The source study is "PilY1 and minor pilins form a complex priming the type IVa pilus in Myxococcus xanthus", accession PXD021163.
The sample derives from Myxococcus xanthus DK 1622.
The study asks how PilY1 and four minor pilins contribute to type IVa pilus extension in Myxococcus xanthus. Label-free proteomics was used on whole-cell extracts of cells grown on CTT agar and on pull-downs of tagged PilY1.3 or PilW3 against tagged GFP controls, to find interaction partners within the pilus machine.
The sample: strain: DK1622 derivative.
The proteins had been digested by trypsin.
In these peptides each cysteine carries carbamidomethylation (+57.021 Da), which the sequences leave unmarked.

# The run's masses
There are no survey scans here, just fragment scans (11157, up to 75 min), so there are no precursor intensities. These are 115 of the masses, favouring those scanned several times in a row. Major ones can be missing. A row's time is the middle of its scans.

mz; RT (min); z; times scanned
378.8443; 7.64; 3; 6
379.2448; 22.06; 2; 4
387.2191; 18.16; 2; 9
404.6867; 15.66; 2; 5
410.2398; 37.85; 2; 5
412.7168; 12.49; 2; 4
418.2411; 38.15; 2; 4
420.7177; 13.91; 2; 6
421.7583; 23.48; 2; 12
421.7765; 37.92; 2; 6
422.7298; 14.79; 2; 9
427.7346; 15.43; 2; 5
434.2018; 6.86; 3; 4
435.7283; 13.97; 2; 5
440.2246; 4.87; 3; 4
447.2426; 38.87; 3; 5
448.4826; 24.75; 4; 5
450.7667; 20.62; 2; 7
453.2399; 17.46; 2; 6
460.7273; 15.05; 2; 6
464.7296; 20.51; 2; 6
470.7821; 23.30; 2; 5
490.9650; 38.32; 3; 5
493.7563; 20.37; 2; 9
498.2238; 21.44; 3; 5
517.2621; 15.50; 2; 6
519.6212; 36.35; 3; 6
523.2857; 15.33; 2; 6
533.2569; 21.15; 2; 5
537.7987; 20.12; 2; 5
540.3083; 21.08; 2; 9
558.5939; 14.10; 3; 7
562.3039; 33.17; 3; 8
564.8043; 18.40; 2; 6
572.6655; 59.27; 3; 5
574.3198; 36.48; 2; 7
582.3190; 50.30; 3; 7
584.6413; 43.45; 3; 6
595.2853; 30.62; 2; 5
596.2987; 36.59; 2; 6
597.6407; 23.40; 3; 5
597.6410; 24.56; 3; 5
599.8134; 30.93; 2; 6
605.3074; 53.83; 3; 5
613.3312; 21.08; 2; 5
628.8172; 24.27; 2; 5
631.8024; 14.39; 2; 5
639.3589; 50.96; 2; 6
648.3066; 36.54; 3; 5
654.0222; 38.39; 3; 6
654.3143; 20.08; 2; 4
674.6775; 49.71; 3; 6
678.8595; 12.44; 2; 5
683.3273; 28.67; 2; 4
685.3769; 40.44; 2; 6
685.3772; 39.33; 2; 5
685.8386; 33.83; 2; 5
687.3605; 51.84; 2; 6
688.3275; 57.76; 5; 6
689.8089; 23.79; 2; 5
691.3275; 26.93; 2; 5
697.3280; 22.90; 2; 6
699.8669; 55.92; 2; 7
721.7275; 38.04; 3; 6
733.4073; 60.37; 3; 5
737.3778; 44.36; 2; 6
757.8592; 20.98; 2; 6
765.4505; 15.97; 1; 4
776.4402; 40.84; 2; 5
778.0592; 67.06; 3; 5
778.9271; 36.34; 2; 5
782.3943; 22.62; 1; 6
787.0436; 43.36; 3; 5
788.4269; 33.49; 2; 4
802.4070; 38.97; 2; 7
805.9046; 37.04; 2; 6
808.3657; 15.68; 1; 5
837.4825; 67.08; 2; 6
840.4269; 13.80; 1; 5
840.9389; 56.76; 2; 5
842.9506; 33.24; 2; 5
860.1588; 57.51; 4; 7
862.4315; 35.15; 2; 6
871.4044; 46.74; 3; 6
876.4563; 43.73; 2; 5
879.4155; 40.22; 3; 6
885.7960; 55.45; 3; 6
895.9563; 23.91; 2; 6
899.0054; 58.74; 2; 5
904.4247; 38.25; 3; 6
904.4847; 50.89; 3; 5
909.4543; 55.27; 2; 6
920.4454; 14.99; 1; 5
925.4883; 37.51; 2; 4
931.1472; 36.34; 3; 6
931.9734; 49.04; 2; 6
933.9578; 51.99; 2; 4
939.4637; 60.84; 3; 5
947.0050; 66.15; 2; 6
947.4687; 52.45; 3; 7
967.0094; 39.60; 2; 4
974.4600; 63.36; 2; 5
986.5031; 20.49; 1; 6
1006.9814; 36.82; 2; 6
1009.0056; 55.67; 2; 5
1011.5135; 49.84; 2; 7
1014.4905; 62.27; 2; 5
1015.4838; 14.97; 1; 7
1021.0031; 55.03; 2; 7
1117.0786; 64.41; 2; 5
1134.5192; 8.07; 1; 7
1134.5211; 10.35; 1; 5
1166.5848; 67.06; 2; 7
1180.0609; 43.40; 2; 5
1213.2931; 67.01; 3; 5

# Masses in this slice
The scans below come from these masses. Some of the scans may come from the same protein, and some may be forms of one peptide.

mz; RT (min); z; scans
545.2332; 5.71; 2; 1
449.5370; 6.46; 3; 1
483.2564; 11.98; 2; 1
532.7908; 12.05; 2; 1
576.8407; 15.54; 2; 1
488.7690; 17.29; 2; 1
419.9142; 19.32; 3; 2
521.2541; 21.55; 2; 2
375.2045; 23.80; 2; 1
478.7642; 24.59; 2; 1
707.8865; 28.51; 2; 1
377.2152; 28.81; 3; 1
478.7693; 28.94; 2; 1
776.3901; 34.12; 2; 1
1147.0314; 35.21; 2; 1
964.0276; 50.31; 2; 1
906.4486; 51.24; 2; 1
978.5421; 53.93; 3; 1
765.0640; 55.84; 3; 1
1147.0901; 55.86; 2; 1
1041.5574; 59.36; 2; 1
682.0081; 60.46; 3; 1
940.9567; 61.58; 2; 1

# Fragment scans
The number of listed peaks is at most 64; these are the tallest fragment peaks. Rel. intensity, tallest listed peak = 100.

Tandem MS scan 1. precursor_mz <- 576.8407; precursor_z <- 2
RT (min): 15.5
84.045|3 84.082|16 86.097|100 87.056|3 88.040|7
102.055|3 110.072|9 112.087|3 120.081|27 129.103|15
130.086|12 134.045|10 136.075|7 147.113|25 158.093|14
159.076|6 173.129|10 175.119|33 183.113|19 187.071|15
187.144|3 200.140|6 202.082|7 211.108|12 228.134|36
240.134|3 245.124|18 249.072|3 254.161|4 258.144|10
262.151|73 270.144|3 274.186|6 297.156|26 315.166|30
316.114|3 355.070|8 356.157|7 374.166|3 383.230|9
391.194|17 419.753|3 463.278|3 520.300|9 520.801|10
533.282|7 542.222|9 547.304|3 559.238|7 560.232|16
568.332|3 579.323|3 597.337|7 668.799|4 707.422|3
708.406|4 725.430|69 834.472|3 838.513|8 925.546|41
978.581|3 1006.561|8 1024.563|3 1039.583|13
First choice: LNSLPRPVEK, 99%
Protein: Type III secretion apparatus lipoprotein, YscJ/HrcJ family (MXAN_2439, Q1D9L4)
Peak assignments:
- y1, 147.11
- y6, 725.43
- y7, 838.51
- y8, 925.55
- y8++, 463.28
- y9, 1039.58
- y9++, 520.30
- b2, 228.13
- b3, 315.17
- b9, 1006.56
- y1-H2O, 129.10
- y1-NH3, 130.09
- y2-H2O, 258.14
- y6-H2O, 707.42
- y6-NH3, 708.41
- b2-NH3, 211.11
- b3-H2O, 297.16
- a2, 200.14
- parent-NH3++, 568.33
- int. NS, 202.08
- int. PR, 254.16
- int. PRPVE, 579.32
- Imm-E-H2O, 84.05
- Imm-K-NH3, 84.08
- Imm-L/I, 86.10
- Imm-N, 87.06
- Imm-E, 102.06
- Imm-R-NH3, 112.09
- y9++ M+1, 520.80

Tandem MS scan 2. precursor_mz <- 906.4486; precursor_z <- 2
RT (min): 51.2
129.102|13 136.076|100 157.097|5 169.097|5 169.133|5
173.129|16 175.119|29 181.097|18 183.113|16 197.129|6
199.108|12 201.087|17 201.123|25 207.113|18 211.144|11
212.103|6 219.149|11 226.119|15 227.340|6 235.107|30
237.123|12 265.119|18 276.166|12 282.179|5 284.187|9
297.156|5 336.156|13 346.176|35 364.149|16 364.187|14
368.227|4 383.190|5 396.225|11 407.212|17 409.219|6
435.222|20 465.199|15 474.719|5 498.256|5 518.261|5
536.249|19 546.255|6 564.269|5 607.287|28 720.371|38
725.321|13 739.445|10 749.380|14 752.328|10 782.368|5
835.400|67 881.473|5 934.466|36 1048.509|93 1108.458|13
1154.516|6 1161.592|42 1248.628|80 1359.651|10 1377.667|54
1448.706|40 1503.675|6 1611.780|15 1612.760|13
First choice: VTYAESLNVDLAEMTR, 99%
Protein: Peptidyl-prolyl cis-trans isomerase (MXAN_4085, Q1D510)
Peak assignments:
- y1, 175.12
- y2, 276.17
- y3, 407.21
- y4, 536.25
- y5, 607.29
- y6, 720.37
- y7, 835.40
- y8, 934.47
- y9, 1048.51
- y10, 1161.59
- y11, 1248.63
- y12, 1377.67
- y13, 1448.71
- y14, 1611.78
- b2, 201.12
- b3, 364.19
- b4, 435.22
- b5, 564.27
- y12-H2O, 1359.65
- b2-H2O, 183.11
- b3-H2O, 346.18
- b5-H2O, 546.26
- a2, 173.13
- int. AE, 201.09
- int. YA-CO, 207.11
- int. YA, 235.11
- int. TY-CO, 237.12
- int. TY, 265.12
- int. TYA, 336.16
- int. YAE, 364.15
- int. TYAE, 465.20
- Imm-Y, 136.08

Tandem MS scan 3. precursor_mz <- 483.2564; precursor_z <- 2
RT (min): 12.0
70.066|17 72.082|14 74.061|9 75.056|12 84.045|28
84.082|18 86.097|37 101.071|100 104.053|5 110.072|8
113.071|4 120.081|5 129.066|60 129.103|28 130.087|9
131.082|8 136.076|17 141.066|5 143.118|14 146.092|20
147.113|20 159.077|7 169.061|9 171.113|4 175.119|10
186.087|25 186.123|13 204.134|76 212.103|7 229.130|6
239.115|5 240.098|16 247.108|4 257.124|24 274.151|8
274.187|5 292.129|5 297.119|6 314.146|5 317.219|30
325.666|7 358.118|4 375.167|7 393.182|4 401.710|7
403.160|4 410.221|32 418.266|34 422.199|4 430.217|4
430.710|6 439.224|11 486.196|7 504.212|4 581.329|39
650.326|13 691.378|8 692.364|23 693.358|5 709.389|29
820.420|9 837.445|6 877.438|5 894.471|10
First choice: AGQQYTLGK, 99%
Protein: Pyruvate dehydrogenase E1 component subunit alpha (pdhA, Q1D8Y8)
Peak assignments:
- y1, 147.11
- y2, 204.13
- y3, 317.22
- y4, 418.27
- y5, 581.33
- y6, 709.39
- y7, 837.45
- y8, 894.47
- b2, 129.07
- b3, 257.12
- y1-H2O, 129.10
- y1-NH3, 130.09
- y2-H2O, 186.12
- y6-H2O, 691.38
- y6-NH3, 692.36
- y7-NH3, 820.42
- y7-H2O++, 410.22
- y8-NH3, 877.44
- y8-NH3++, 439.22
- b3-H2O, 239.12
- b3-NH3, 240.10
- a2, 101.07
- a3, 229.13
- int. LG-CO, 143.12
- int. LG, 171.11
- int. GQ, 186.09
- int. QY, 292.13
- int. GQQ, 314.15
- Imm-T, 74.06
- Imm-Q-NH3, 84.05
- Imm-K-NH3, 84.08
- Imm-L/I, 86.10
- Imm-Y, 136.08

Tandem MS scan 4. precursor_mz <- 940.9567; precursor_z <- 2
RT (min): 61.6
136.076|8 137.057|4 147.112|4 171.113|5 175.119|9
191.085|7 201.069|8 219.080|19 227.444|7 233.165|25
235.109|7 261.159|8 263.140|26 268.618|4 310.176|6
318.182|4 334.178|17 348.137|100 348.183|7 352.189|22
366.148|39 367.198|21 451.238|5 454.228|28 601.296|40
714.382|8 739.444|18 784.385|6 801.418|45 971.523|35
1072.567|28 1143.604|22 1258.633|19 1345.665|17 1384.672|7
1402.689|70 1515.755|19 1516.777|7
First choice: MSFLGSDATGISIFSGYK, 50% or MSFLGSDATGISLFSGYK, 50%
The I/L forms fit the peaks equally well.
Protein: Alginate export domain-containing protein (MXAN_0219, Q1DFS2)
Peak assignments (top candidate):
- y1, 147.11
- y2, 310.18
- y3, 367.20
- y4, 454.23
- y5, 601.30
- y6, 714.38
- y7, 801.42
- y9, 971.52
- y10, 1072.57
- y11, 1143.60
- y12, 1258.63
- y13, 1345.67
- y14, 1402.69
- y15, 1515.76
- b2, 219.08
- b3, 366.15
- y7-NH3, 784.39
- y14-H2O, 1384.67
- b2-H2O, 201.07
- b3-H2O, 348.14
- a2, 191.09
- int. LG, 171.11
- int. FL-CO, 233.17
- int. SF, 235.11
- int. FL, 261.16
- int. FLG, 318.18
- Imm-Y, 136.08

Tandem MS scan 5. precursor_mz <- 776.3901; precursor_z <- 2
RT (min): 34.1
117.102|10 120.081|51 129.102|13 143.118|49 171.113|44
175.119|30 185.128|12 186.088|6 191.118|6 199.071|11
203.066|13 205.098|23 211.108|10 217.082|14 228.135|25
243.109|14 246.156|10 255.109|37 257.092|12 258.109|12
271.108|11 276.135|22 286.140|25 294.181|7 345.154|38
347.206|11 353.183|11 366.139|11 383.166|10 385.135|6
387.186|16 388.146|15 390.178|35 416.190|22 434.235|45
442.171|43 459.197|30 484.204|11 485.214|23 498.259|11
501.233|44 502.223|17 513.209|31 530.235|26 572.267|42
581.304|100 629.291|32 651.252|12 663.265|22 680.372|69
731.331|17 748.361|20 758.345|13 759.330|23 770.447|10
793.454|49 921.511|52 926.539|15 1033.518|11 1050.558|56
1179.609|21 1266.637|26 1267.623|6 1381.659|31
First choice: VADSEEQLVFSTAR, 99%
Protein: Uncharacterized protein (MXAN_3953, Q1D5E0)
Peak assignments:
- y1, 175.12
- y2, 246.16
- y3, 347.21
- y4, 434.24
- y5, 581.30
- y6, 680.37
- y7, 793.45
- y8, 921.51
- y9, 1050.56
- y10, 1179.61
- y11, 1266.64
- y12, 1381.66
- b2, 171.11
- b3, 286.14
- y9-NH3, 1033.52
- b5-H2O, 484.20
- a2, 143.12
- int. SE-H2O, 199.07
- int. DS, 203.07
- int. SE, 217.08
- int. EQ, 258.11
- Imm-F, 120.08

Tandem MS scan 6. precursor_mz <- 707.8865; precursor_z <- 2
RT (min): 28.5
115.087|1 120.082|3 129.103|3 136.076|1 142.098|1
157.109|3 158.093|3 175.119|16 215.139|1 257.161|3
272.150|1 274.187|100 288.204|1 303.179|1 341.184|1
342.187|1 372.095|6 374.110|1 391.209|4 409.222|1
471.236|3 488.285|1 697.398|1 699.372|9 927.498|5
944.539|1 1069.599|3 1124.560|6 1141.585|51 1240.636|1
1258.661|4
First choice: RGQELLTEVDVR, 99%
Protein: Lipoprotein (MXAN_5848, Q1D038)
Peak assignments:
- y1, 175.12
- y2, 274.19
- y4, 488.29
- y8, 944.54
- y11, 1258.66
- b3, 342.19
- b4, 471.24
- b6, 697.40
- b8, 927.50
- b10, 1141.59
- b11, 1240.64
- y1-H2O, 157.11
- y1-NH3, 158.09
- y2-NH3, 257.16
- b7-NH3++, 391.21
- b10-NH3, 1124.56
- parent-NH3++, 699.37
- int. LT, 215.14

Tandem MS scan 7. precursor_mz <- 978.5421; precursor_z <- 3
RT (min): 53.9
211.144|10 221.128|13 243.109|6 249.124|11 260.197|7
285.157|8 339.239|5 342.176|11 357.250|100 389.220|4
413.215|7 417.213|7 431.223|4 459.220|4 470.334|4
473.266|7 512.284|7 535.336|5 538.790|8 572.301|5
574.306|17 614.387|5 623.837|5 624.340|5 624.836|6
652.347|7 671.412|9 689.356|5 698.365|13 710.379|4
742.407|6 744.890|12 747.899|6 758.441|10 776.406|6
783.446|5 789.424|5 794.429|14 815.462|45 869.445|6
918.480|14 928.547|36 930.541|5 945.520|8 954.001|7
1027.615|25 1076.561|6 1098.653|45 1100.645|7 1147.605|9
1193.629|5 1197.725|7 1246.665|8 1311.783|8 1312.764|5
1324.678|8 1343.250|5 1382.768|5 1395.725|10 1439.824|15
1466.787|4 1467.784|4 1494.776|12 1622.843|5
First choice: FTPAPIRPGNAAMAVGANVAVIGSGSGIPLK, 99%
Protein: Serine protease (MXAN_6352, Q1CYP7)
Peak assignments:
- y2, 260.20
- y3, 357.25
- y4, 470.33
- y6, 614.39
- y7, 671.41
- y8, 758.44
- y9, 815.46
- y10, 928.55
- y11, 1027.62
- y12, 1098.65
- y13, 1197.73
- y16, 1439.82
- y29++, 1343.25
- b2, 249.12
- b4, 417.21
- b7, 783.45
- b13, 1324.68
- b14, 1395.73
- b14++, 698.37
- b15++, 747.90
- b16++, 776.41
- b17, 1622.84
- b19++, 918.48
- b20++, 954.00
- y3-H2O, 339.24
- b14-H2O++, 689.36
- a2, 221.13
- a4, 389.22
- int. PI, 211.14
- int. GNA, 243.11
- int. ANV, 285.16
- int. VGAN, 342.18
- int. PAPIR, 535.34

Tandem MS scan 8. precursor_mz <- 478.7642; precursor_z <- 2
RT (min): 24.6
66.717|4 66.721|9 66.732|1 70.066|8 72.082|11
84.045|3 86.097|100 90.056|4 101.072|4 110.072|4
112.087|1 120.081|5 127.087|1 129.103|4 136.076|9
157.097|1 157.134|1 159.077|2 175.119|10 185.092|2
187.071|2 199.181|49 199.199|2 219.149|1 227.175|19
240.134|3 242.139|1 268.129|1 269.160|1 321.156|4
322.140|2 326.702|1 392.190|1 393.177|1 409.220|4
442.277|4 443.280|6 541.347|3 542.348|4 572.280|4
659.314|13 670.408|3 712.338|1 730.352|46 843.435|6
First choice: LLASYAYR, 99%
Protein: histidine kinase (MXAN_0712, Q1DEE3)
Peak assignments:
- y1, 175.12
- y3, 409.22
- y4, 572.28
- y5, 659.31
- y6, 730.35
- y7, 843.44
- b2, 227.18
- y2-NH3, 321.16
- y3-NH3, 392.19
- y6-H2O, 712.34
- a2, 199.18
- int. AS, 159.08
- int. ASY, 322.14
- int. ASYA, 393.18
- Imm-L/I, 86.10
- Imm-R-NH3, 112.09
- Imm-Y, 136.08

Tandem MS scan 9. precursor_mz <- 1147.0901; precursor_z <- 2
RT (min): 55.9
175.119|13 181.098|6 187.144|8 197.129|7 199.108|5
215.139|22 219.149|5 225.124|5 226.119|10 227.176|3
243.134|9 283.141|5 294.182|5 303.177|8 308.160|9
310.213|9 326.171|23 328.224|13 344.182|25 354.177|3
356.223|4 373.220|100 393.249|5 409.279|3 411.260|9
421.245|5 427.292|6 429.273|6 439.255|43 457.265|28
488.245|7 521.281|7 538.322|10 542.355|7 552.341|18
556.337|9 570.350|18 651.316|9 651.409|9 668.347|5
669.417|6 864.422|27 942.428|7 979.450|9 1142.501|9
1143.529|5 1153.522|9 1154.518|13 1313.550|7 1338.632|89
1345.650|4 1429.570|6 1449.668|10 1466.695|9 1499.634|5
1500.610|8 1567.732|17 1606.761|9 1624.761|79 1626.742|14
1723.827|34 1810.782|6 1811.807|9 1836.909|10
First choice: ELTLLVGTQPVYDNVYDPTR, 99%
Protein: Alginate export domain-containing protein (MXAN_0219, Q1DFS2)
Peak assignments:
- y1, 175.12
- y3, 373.22
- y4, 488.25
- y5, 651.32
- y7, 864.42
- y8, 979.45
- y11, 1338.63
- y12, 1466.70
- y13, 1567.73
- y14, 1624.76
- y15, 1723.83
- y16, 1836.91
- b2, 243.13
- b3, 344.18
- b4, 457.27
- b5, 570.35
- b6, 669.42
- y12-NH3, 1449.67
- y14-H2O, 1606.76
- b2-H2O, 225.12
- b3-H2O, 326.17
- b4-H2O, 439.26
- b5-H2O, 552.34
- b6-H2O, 651.41
- a2, 215.14
- a4, 429.27
- a5, 542.36
- int. PT-H2O, 181.10
- int. PV, 197.13
- int. PT, 199.11
- int. QP, 226.12
- int. LL, 227.18
- int. LTL-H2O, 310.21
- int. LTL, 328.22
- int. TLLV, 427.29

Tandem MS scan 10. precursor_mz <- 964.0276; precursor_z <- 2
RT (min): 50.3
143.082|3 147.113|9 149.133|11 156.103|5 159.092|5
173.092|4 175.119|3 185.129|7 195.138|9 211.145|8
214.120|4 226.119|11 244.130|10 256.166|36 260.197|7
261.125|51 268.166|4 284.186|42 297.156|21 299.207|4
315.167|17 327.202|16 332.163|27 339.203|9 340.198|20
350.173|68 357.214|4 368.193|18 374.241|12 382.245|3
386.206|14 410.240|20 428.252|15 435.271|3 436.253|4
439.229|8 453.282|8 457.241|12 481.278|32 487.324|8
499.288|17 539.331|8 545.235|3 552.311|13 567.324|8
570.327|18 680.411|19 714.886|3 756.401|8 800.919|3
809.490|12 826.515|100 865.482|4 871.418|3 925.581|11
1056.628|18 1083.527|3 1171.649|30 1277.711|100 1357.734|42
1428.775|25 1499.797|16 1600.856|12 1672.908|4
First choice: AAIATAAWDMVPNKLNLK, 99%
Protein: Alginate export domain-containing protein (MXAN_0219, Q1DFS2)
Peak assignments:
- y1, 147.11
- y2, 260.20
- y3, 374.24
- y4, 487.32
- y7, 826.52
- y8, 925.58
- y9, 1056.63
- y10, 1171.65
- y11, 1357.73
- y12, 1428.78
- y12++, 714.89
- y13, 1499.80
- y14, 1600.86
- y14++, 800.92
- b2, 143.08
- b3, 256.17
- b4, 327.20
- b5, 428.25
- b6, 499.29
- b7, 570.33
- b8, 756.40
- b9, 871.42
- y3-NH3, 357.21
- y7-NH3, 809.49
- b5-H2O, 410.24
- b6-H2O, 481.28
- b7-H2O, 552.31
- b11-H2O, 1083.53
- a4, 299.21
- int. AT, 173.09
- int. AI, 185.13
- int. ATA-H2O, 226.12
- int. ATA, 244.13
- int. ATAA, 315.17
- int. PNK, 340.20
- int. PNKL, 453.28
- int. PNKLN, 567.32
- int. PNKLNL, 680.41
- Imm-W, 159.09

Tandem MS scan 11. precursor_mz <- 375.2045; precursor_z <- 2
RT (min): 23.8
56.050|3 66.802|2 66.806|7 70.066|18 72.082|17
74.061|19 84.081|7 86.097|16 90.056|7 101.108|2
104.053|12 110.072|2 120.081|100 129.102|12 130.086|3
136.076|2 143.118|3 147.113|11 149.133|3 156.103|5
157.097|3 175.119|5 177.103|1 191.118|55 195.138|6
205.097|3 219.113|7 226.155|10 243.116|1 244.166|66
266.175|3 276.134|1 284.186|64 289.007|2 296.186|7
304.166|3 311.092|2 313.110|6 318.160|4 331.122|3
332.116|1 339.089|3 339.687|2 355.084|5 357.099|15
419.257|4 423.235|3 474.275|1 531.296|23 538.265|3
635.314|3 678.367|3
First choice: AFGVMPK, 99%
Protein: Oligopeptide transporter, OPT family (MXAN_2405, Q1D9P8)
Peak assignments:
- y1, 147.11
- y2, 244.17
- y4, 474.28
- y5, 531.30
- y6, 678.37
- y6++, 339.69
- b2, 219.11
- b3, 276.13
- y1-H2O, 129.10
- y1-NH3, 130.09
- y2-H2O, 226.16
- a2, 191.12
- int. GV, 157.10
- int. FG-CO, 177.10
- int. FG, 205.10
- int. FGV, 304.17
- Imm-P, 70.07
- Imm-V, 72.08
- Imm-K-NH3, 84.08
- Imm-K, 101.11
- Imm-M, 104.05
- Imm-F, 120.08

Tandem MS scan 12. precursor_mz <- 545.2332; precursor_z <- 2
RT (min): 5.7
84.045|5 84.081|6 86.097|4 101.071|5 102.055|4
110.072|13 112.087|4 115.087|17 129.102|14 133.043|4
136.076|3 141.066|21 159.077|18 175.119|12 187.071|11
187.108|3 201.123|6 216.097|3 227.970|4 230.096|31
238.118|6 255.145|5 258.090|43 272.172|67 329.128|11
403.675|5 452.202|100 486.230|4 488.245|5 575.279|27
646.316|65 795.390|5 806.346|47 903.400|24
First choice: ADPCASSEPR, 99%
Protein: Lipoprotein (MXAN_5848, Q1D038)
Peak assignments:
- y1, 175.12
- y2, 272.17
- y4, 488.25
- y5, 575.28
- y6, 646.32
- y7, 806.35
- y7++, 403.68
- y8, 903.40
- y8++, 452.20
- b2, 187.07
- y2-NH3, 255.15
- a2, 159.08
- int. PC-CO, 230.10
- int. PC, 258.09
- int. PCA, 329.13
- Imm-E-H2O, 84.05
- Imm-E, 102.06
- Imm-R-NH3, 112.09
- Imm-C(cam), 133.04

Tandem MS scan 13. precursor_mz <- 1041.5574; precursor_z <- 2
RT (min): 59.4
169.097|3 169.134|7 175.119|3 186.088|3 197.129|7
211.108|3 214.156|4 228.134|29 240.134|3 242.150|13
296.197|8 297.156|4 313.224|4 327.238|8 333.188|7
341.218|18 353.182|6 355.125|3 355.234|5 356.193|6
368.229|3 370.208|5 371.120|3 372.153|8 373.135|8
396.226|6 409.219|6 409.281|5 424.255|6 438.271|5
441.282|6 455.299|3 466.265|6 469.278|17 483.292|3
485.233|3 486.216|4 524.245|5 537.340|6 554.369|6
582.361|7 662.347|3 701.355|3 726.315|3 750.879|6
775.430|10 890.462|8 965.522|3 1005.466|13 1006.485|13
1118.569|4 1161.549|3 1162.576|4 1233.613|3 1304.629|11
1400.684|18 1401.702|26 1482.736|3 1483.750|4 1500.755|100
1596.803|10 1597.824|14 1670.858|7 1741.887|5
First choice: VQIAGIPVGEIDDISLEGTR, 99%
Protein: Mce family protein (MXAN_3719, Q1D618)
Peak assignments:
- y1, 175.12
- y3, 333.19
- y6, 662.35
- y7, 775.43
- y8, 890.46
- y10, 1118.57
- y12, 1304.63
- y14, 1500.76
- y14++, 750.88
- y16, 1670.86
- y17, 1741.89
- b2, 228.13
- b3, 341.22
- b5, 469.28
- b6, 582.36
- y14-H2O, 1482.74
- y15-NH3, 1596.80
- b2-NH3, 211.11
- a3, 313.22
- a5, 441.28
- a6, 554.37
- int. PV-CO, 169.13
- int. PV, 197.13
- int. QI-CO, 214.16
- int. QI, 242.15
- int. IAGI, 355.23
- int. QIAG, 370.21
- y14-H2O M+1, 1483.75

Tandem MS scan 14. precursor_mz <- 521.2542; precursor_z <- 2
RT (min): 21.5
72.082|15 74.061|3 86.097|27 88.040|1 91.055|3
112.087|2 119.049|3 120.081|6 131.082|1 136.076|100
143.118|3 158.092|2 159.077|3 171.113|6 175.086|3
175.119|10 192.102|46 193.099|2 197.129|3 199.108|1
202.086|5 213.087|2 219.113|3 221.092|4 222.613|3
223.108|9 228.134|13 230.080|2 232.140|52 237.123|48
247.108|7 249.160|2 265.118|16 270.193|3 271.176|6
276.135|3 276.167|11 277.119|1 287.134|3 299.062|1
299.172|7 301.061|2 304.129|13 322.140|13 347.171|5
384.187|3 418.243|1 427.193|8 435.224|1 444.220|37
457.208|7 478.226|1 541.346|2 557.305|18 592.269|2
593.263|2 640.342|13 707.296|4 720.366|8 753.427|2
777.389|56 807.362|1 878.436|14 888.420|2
First choice: YTGYLPDGR, 99%
Protein: Peptidyl-prolyl cis-trans isomerase (MXAN_4085, Q1D510)
Peak assignments:
- y1, 175.12
- y2, 232.14
- y3, 347.17
- y4, 444.22
- y4++, 222.61
- y5, 557.31
- y6, 720.37
- y7, 777.39
- y8, 878.44
- b2, 265.12
- b3, 322.14
- y1-NH3, 158.09
- y4-NH3, 427.19
- b2-H2O, 247.11
- b3-H2O, 304.13
- a2, 237.12
- int. TG-CO, 131.08
- int. TG, 159.08
- int. GY-CO, 193.10
- int. PD, 213.09
- int. GY, 221.09
- int. TGYL, 435.22
- Imm-T, 74.06
- Imm-L/I, 86.10
- Imm-D, 88.04
- Imm-R-NH3, 112.09
- Imm-Y, 136.08

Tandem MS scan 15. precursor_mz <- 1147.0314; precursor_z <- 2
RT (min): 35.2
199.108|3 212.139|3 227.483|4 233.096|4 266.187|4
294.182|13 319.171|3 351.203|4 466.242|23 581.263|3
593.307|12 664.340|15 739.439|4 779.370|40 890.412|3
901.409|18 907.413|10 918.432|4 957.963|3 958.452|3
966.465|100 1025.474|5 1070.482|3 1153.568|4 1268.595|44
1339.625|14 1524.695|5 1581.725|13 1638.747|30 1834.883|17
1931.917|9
First choice: EMTPPVGGGQAPTYQPTDFSGR, 99%
Protein: Ig domain protein (MXAN_5098, Q1D271)
Peak assignments:
- y3, 319.17
- y4, 466.24
- y5, 581.26
- y7, 779.37
- y8, 907.41
- y9, 1070.48
- y11, 1268.60
- y12, 1339.63
- y14, 1524.70
- y15, 1581.73
- y16, 1638.75
- y18, 1834.88
- y19, 1931.92
- y19++, 966.47
- b11, 1025.47
- y8-NH3, 890.41
- y19-NH3++, 957.96
- a2, 233.10
- int. TP, 199.11
- int. PPV, 294.18
- int. PPVG, 351.20

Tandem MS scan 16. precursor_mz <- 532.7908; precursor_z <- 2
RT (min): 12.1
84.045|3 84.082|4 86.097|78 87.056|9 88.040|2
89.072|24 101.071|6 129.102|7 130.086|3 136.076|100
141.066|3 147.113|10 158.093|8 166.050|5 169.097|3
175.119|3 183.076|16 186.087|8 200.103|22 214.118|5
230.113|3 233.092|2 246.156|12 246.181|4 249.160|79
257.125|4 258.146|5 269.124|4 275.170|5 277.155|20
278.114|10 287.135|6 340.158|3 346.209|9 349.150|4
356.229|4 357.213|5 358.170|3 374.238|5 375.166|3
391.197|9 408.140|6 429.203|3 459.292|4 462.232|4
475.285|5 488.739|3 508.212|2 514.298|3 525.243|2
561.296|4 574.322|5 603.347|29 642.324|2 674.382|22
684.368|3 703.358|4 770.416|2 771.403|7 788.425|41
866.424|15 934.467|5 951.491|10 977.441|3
First choice: LYNAAGTQVK, 99%
Protein: Serine protease (MXAN_6352, Q1CYP7)
Peak assignments:
- y1, 147.11
- y2, 246.18
- y3, 374.24
- y4, 475.29
- y6, 603.35
- y7, 674.38
- y8, 788.43
- y9, 951.49
- b2, 277.16
- b3, 391.20
- b4, 462.23
- y1-H2O, 129.10
- y1-NH3, 130.09
- y3-H2O, 356.23
- y3-NH3, 357.21
- y5-H2O, 514.30
- y5-NH3++, 258.15
- y8-H2O, 770.42
- y8-NH3, 771.40
- y9-NH3, 934.47
- a2, 249.16
- int. NA-CO, 158.09
- int. NA, 186.09
- int. TQ, 230.11
- int. NAA, 257.13
- int. GTQ-H2O, 269.12
- int. YN, 278.11
- int. GTQ, 287.14
- int. YNA, 349.15
- int. AGTQ, 358.17
- Imm-Q-NH3, 84.05
- Imm-K-NH3, 84.08
- Imm-L/I, 86.10
- Imm-N, 87.06
- Imm-Q, 101.07
- Imm-Y, 136.08
Apparently also in the isolation window: AQYEDIAQK [z=2] - b2 200.10, y2 275.17, y3 346.21, y4 459.29, y5 574.32, y6 703.36, y7 866.42

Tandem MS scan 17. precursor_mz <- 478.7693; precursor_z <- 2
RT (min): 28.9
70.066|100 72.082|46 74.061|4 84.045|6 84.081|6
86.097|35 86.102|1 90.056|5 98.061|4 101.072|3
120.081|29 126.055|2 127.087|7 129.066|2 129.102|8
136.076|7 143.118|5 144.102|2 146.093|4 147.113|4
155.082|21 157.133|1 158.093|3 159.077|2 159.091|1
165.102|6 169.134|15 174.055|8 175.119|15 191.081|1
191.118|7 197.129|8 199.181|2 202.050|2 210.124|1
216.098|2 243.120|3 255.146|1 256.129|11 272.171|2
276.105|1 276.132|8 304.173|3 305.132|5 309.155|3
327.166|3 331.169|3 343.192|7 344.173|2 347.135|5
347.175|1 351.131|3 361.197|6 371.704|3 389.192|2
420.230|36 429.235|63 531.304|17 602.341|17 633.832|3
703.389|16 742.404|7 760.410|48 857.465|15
First choice: VPGTAGIWR, 99%
Protein: histidine kinase (MXAN_0712, Q1DEE3)
Peak assignments:
- y1, 175.12
- y2, 361.20
- y4, 531.30
- y5, 602.34
- y6, 703.39
- y7, 760.41
- y8, 857.47
- y8++, 429.24
- b2, 197.13
- y1-NH3, 158.09
- y2-NH3, 344.17
- y6-H2O++, 343.19
- y7-H2O, 742.40
- y7-H2O++, 371.70
- y8-H2O++, 420.23
- a2, 169.13
- int. AG-CO, 101.07
- int. PG-CO, 127.09
- int. AG, 129.07
- int. PG, 155.08
- int. GT, 159.08
- int. PGT, 256.13
- int. PGTA, 327.17
- Imm-P, 70.07
- Imm-V, 72.08
- Imm-T, 74.06
- Imm-L/I, 86.10
- Imm-W, 159.09

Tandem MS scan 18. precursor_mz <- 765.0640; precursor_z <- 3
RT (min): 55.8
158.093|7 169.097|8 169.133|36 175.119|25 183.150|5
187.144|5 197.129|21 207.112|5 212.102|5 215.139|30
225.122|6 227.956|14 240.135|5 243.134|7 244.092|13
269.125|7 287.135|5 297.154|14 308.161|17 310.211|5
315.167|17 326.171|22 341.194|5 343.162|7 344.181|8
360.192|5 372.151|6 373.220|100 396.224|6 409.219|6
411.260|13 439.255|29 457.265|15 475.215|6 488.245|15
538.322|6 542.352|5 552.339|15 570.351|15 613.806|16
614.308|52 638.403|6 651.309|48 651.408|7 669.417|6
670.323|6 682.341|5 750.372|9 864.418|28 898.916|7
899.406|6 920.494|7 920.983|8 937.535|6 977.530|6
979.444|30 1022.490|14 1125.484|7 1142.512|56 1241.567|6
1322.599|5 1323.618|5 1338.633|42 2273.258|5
Same neutral mass as scan 9, in a different charge state and at about the same time. Shared peaks include scan 9's b6, y1, y3, y4, y5, y7, y8 and y11.
First choice: ELTLLVGTQPVYDNVYDPTR, 99%
Protein: Alginate export domain-containing protein (MXAN_0219, Q1DFS2)
Peak assignments:
- y1, 175.12
- y3, 373.22
- y4, 488.25
- y5, 651.31
- y6, 750.37
- y7, 864.42
- y8, 979.44
- y9, 1142.51
- y10, 1241.57
- y11, 1338.63
- b2, 243.13
- b3, 344.18
- b4, 457.27
- b5, 570.35
- b6, 669.42
- y1-NH3, 158.09
- y9-NH3, 1125.48
- b2-H2O, 225.12
- b3-H2O, 326.17
- b4-H2O, 439.26
- b5-H2O, 552.34
- b6-H2O, 651.41
- b9-H2O, 937.54
- a2, 215.14
- a5, 542.35
- int. PV-CO, 169.13
- int. PV, 197.13
- int. GTQ-H2O, 269.13
- int. GTQ, 287.14
- int. PVY, 360.19
- int. PVYD, 475.22

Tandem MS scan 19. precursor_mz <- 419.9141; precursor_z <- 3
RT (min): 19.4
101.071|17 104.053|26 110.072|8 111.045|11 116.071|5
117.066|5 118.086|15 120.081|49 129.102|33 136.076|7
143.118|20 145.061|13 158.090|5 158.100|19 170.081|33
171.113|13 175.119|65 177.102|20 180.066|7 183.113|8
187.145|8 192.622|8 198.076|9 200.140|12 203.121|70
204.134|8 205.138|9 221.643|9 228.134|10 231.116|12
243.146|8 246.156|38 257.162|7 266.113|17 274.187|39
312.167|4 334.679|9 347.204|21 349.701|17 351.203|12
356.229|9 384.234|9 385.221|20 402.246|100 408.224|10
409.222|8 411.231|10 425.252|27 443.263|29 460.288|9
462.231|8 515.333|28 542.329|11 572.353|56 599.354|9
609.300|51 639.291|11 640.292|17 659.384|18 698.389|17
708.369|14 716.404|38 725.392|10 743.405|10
First choice: KNLSVGSGLQVR, 99%
Protein: Outer membrane protein beta-barrel domain-containing protein (MXAN_7407, Q1CVR0)
Peak assignments:
- y1, 175.12
- y2, 274.19
- y3, 402.25
- y4, 515.33
- y5, 572.35
- y6, 659.38
- y7, 716.40
- b2, 243.15
- b3, 356.23
- b4, 443.26
- b5, 542.33
- b6, 599.35
- b8, 743.41
- y1-NH3, 158.09
- y2-NH3, 257.16
- y3-H2O, 384.23
- y3-NH3, 385.22
- y7-H2O, 698.39
- y7-H2O++, 349.70
- b4-H2O, 425.25
- b8-H2O, 725.39
- int. GS-CO, 117.07
- int. GL-CO, 143.12
- int. GS, 145.06
- int. GL, 171.11
- int. NL-CO, 200.14
- int. NL, 228.13
- Imm-Q, 101.07

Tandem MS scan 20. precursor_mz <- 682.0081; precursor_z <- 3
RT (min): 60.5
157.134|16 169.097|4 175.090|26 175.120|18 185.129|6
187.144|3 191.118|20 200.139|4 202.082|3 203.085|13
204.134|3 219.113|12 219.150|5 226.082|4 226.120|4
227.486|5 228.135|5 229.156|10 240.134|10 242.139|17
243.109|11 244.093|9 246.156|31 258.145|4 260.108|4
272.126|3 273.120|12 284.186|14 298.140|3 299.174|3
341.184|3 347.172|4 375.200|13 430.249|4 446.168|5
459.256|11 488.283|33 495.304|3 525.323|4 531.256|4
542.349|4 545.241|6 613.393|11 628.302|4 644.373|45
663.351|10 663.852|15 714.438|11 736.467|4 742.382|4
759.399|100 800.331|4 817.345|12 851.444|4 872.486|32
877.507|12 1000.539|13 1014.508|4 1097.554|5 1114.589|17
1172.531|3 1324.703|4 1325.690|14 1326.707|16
First choice: AMGGEVSNALNQIDGVLEAR, 99%
Protein: Type III secretion apparatus lipoprotein, YscJ/HrcJ family (MXAN_2439, Q1D9L4)
Peak assignments:
- y1, 175.12
- y2, 246.16
- y3, 375.20
- y4, 488.28
- y6, 644.37
- y7, 759.40
- y8, 872.49
- y9, 1000.54
- y10, 1114.59
- b2, 203.09
- b3, 260.11
- b5, 446.17
- b6, 545.24
- b9, 817.35
- b12, 1172.53
- y7-NH3, 742.38
- y10-NH3, 1097.55
- b9-NH3, 800.33
- a2, 175.09
- int. AL-CO, 157.13
- int. AL, 185.13
- int. LN-CO, 200.14
- int. SN, 202.08
- int. GGE-H2O, 226.08
- int. LN, 228.14
- int. NQ, 243.11
- int. GGE, 244.09
- int. DGV, 272.13
- int. SNA, 273.12
- int. NAL, 299.17

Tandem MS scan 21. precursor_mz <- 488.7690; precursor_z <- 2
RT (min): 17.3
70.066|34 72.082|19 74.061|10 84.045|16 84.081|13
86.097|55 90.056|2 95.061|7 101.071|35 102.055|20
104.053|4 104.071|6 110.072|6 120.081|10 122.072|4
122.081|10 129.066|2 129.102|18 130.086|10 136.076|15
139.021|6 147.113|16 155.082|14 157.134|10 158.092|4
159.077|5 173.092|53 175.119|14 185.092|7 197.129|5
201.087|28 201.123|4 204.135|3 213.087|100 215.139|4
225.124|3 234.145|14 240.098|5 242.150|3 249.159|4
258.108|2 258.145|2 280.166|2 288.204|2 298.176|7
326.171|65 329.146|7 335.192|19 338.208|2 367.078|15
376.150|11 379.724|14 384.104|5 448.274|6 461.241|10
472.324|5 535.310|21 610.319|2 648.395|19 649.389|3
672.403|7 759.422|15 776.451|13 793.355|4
First choice: AEQLSLTSK, 99%
Protein: histidine kinase (MXAN_0712, Q1DEE3)
Peak assignments:
- y1, 147.11
- y2, 234.15
- y3, 335.19
- y4, 448.27
- y5, 535.31
- y6, 648.40
- y7, 776.45
- b2, 201.09
- b3, 329.15
- y1-H2O, 129.10
- y1-NH3, 130.09
- y7-NH3, 759.42
- y7-H2O++, 379.72
- a2, 173.09
- Imm-T, 74.06
- Imm-E-H2O, 84.05
- Imm-K-NH3, 84.08
- Imm-L/I, 86.10
- Imm-Q, 101.07
- Imm-E, 102.06

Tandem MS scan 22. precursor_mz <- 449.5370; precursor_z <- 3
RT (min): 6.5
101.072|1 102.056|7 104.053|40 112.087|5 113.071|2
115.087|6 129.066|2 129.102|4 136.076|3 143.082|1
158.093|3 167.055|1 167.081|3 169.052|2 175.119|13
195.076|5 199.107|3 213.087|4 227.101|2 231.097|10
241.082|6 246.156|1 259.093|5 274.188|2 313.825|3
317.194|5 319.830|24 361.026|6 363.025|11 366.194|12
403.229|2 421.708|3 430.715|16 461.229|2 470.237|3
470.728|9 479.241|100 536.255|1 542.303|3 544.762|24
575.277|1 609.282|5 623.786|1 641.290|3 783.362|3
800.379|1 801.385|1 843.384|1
First choice: EEMPEREEAAR, 99%
Protein: Lipoprotein (MXAN_5848, Q1D038)
Peak assignments:
- y1, 175.12
- y2, 246.16
- y3, 317.19
- y5, 575.28
- y6++, 366.19
- y7++, 430.72
- y8++, 479.24
- y8+++, 319.83
- y9++, 544.76
- y10++, 609.28
- b2, 259.09
- y1-NH3, 158.09
- y7-H2O++, 421.71
- y8-H2O++, 470.24
- y8-NH3++, 470.73
- b2-H2O, 241.08
- a1, 102.06
- a2, 231.10
- int. AA-CO, 115.09
- int. AA, 143.08
- int. PE-CO, 199.11
- int. PE, 227.10
- int. PEREE, 641.29
- Imm-M, 104.05
- Imm-R-NH3, 112.09

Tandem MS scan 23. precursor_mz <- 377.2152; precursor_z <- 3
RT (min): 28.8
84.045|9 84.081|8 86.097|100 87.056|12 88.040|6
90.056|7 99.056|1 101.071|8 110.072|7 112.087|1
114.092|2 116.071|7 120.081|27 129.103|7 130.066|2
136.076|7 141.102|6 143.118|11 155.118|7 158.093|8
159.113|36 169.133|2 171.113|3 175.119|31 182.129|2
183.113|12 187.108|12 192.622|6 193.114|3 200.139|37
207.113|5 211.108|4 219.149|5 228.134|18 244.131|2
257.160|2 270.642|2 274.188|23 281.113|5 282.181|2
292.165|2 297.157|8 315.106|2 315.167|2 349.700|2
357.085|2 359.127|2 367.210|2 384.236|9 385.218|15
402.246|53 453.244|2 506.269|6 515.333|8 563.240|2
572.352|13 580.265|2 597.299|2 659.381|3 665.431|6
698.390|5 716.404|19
Relative to scan 19, this peptide measures about 128.10 Da lighter. Recurring here: scan 19's y1, y2, y3, y4, y5, y6 and y7. Shifted by that mass: that scan's b3 to 228.13 (b2 here), b4 to 315.17 (b3 here).
First choice: NLSVGSGLQVR, 99%
Protein: Outer membrane protein beta-barrel domain-containing protein (MXAN_7407, Q1CVR0)
Peak assignments:
- y1, 175.12
- y2, 274.19
- y3, 402.25
- y4, 515.33
- y5, 572.35
- y6, 659.38
- y7, 716.40
- b2, 228.13
- b3, 315.17
- y1-NH3, 158.09
- y2-NH3, 257.16
- y3-H2O, 384.24
- y3-NH3, 385.22
- y3-NH3++, 193.11
- y7-H2O, 698.39
- y7-H2O++, 349.70
- b2-NH3, 211.11
- b3-H2O, 297.16
- b5-H2O, 453.24
- b7-H2O, 597.30
- a1, 87.06
- a2, 200.14
- int. GL-CO, 143.12
- int. SV-CO, 159.11
- int. GL, 171.11
- int. SV, 187.11
- int. SVG, 244.13
- Imm-Q-NH3, 84.05
- Imm-L/I, 86.10
- Imm-Q, 101.07
- Imm-R-NH3, 112.09

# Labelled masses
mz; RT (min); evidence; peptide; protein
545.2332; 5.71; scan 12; ADPCASSEPR; Lipoprotein (Q1D038)
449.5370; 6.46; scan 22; EEMPEREEAAR; Lipoprotein (Q1D038)
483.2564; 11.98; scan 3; AGQQYTLGK; pdhA
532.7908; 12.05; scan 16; LYNAAGTQVK; Serine protease (Q1CYP7)
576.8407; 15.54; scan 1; LNSLPRPVEK; Type III secretion apparatus lipoprotein, YscJ/HrcJ family (Q1D9L4)
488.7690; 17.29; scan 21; AEQLSLTSK; histidine kinase (Q1DEE3)
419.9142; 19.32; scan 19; KNLSVGSGLQVR; Outer membrane protein beta-barrel domain-containing protein (Q1CVR0)
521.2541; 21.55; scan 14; YTGYLPDGR; Peptidyl-prolyl cis-trans isomerase (Q1D510)
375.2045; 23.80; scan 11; AFGVMPK; Oligopeptide transporter, OPT family (Q1D9P8)
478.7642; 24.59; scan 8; LLASYAYR; histidine kinase (Q1DEE3)
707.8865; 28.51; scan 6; RGQELLTEVDVR; Lipoprotein (Q1D038)
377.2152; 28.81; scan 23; NLSVGSGLQVR; Outer membrane protein beta-barrel domain-containing protein (Q1CVR0)
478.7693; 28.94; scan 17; VPGTAGIWR; histidine kinase (Q1DEE3)
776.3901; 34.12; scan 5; VADSEEQLVFSTAR; Uncharacterized protein (Q1D5E0)
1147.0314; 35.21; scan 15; EMTPPVGGGQAPTYQPTDFSGR; Ig domain protein (Q1D271)
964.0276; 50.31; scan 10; AAIATAAWDMVPNKLNLK; Alginate export domain-containing protein (Q1DFS2)
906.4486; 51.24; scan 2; VTYAESLNVDLAEMTR; Peptidyl-prolyl cis-trans isomerase (Q1D510)
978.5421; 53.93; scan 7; FTPAPIRPGNAAMAVGANVAVIGSGSGIPLK; Serine protease (Q1CYP7)
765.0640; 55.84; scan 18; ELTLLVGTQPVYDNVYDPTR; Alginate export domain-containing protein (Q1DFS2)
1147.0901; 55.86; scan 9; ELTLLVGTQPVYDNVYDPTR; Alginate export domain-containing protein (Q1DFS2)
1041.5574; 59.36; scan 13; VQIAGIPVGEIDDISLEGTR; Mce family protein (Q1D618)
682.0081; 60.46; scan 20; AMGGEVSNALNQIDGVLEAR; Type III secretion apparatus lipoprotein, YscJ/HrcJ family (Q1D9L4)
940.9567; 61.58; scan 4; MSFLGSDATGISIFSGYK (I or L uncertain); Alginate export domain-containing protein (Q1DFS2)

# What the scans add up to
- Scans 1 and 20: 2 peptides of Type III secretion apparatus lipoprotein, YscJ/HrcJ family (MXAN_2439, Q1D9L4). These scans cover residues 79-88 and 112-131 of its 272 residues.
- Scans 2 and 14: 2 peptides of Peptidyl-prolyl cis-trans isomerase (MXAN_4085, Q1D510). These scans cover residues 93-108 and 137-145 of its 217 residues.
- Scans 4, 9, 10 and 18: 3 peptides of Alginate export domain-containing protein (MXAN_0219, Q1DFS2). These scans cover residues 235-254, 267-284 and 513-530 of its 608 residues.
- Scans 6, 12 and 22: 3 peptides of Lipoprotein (MXAN_5848, Q1D038). These scans cover residues 55-64, 140-151 and 173-183 of its 287 residues.
- Scans 7 and 16: 2 peptides of Serine protease (MXAN_6352, Q1CYP7). These scans cover residues 196-226 and 489-498 of its 545 residues.
- Scans 8, 17 and 21: 3 peptides of histidine kinase (MXAN_0712, Q1DEE3). These scans cover residues 931-939, 1064-1071 and 1260-1268 of its 1967 residues.
- Scans 19 and 23: 2 peptides of Outer membrane protein beta-barrel domain-containing protein (MXAN_7407, Q1CVR0). These scans cover residues 92-103 of its 207 residues.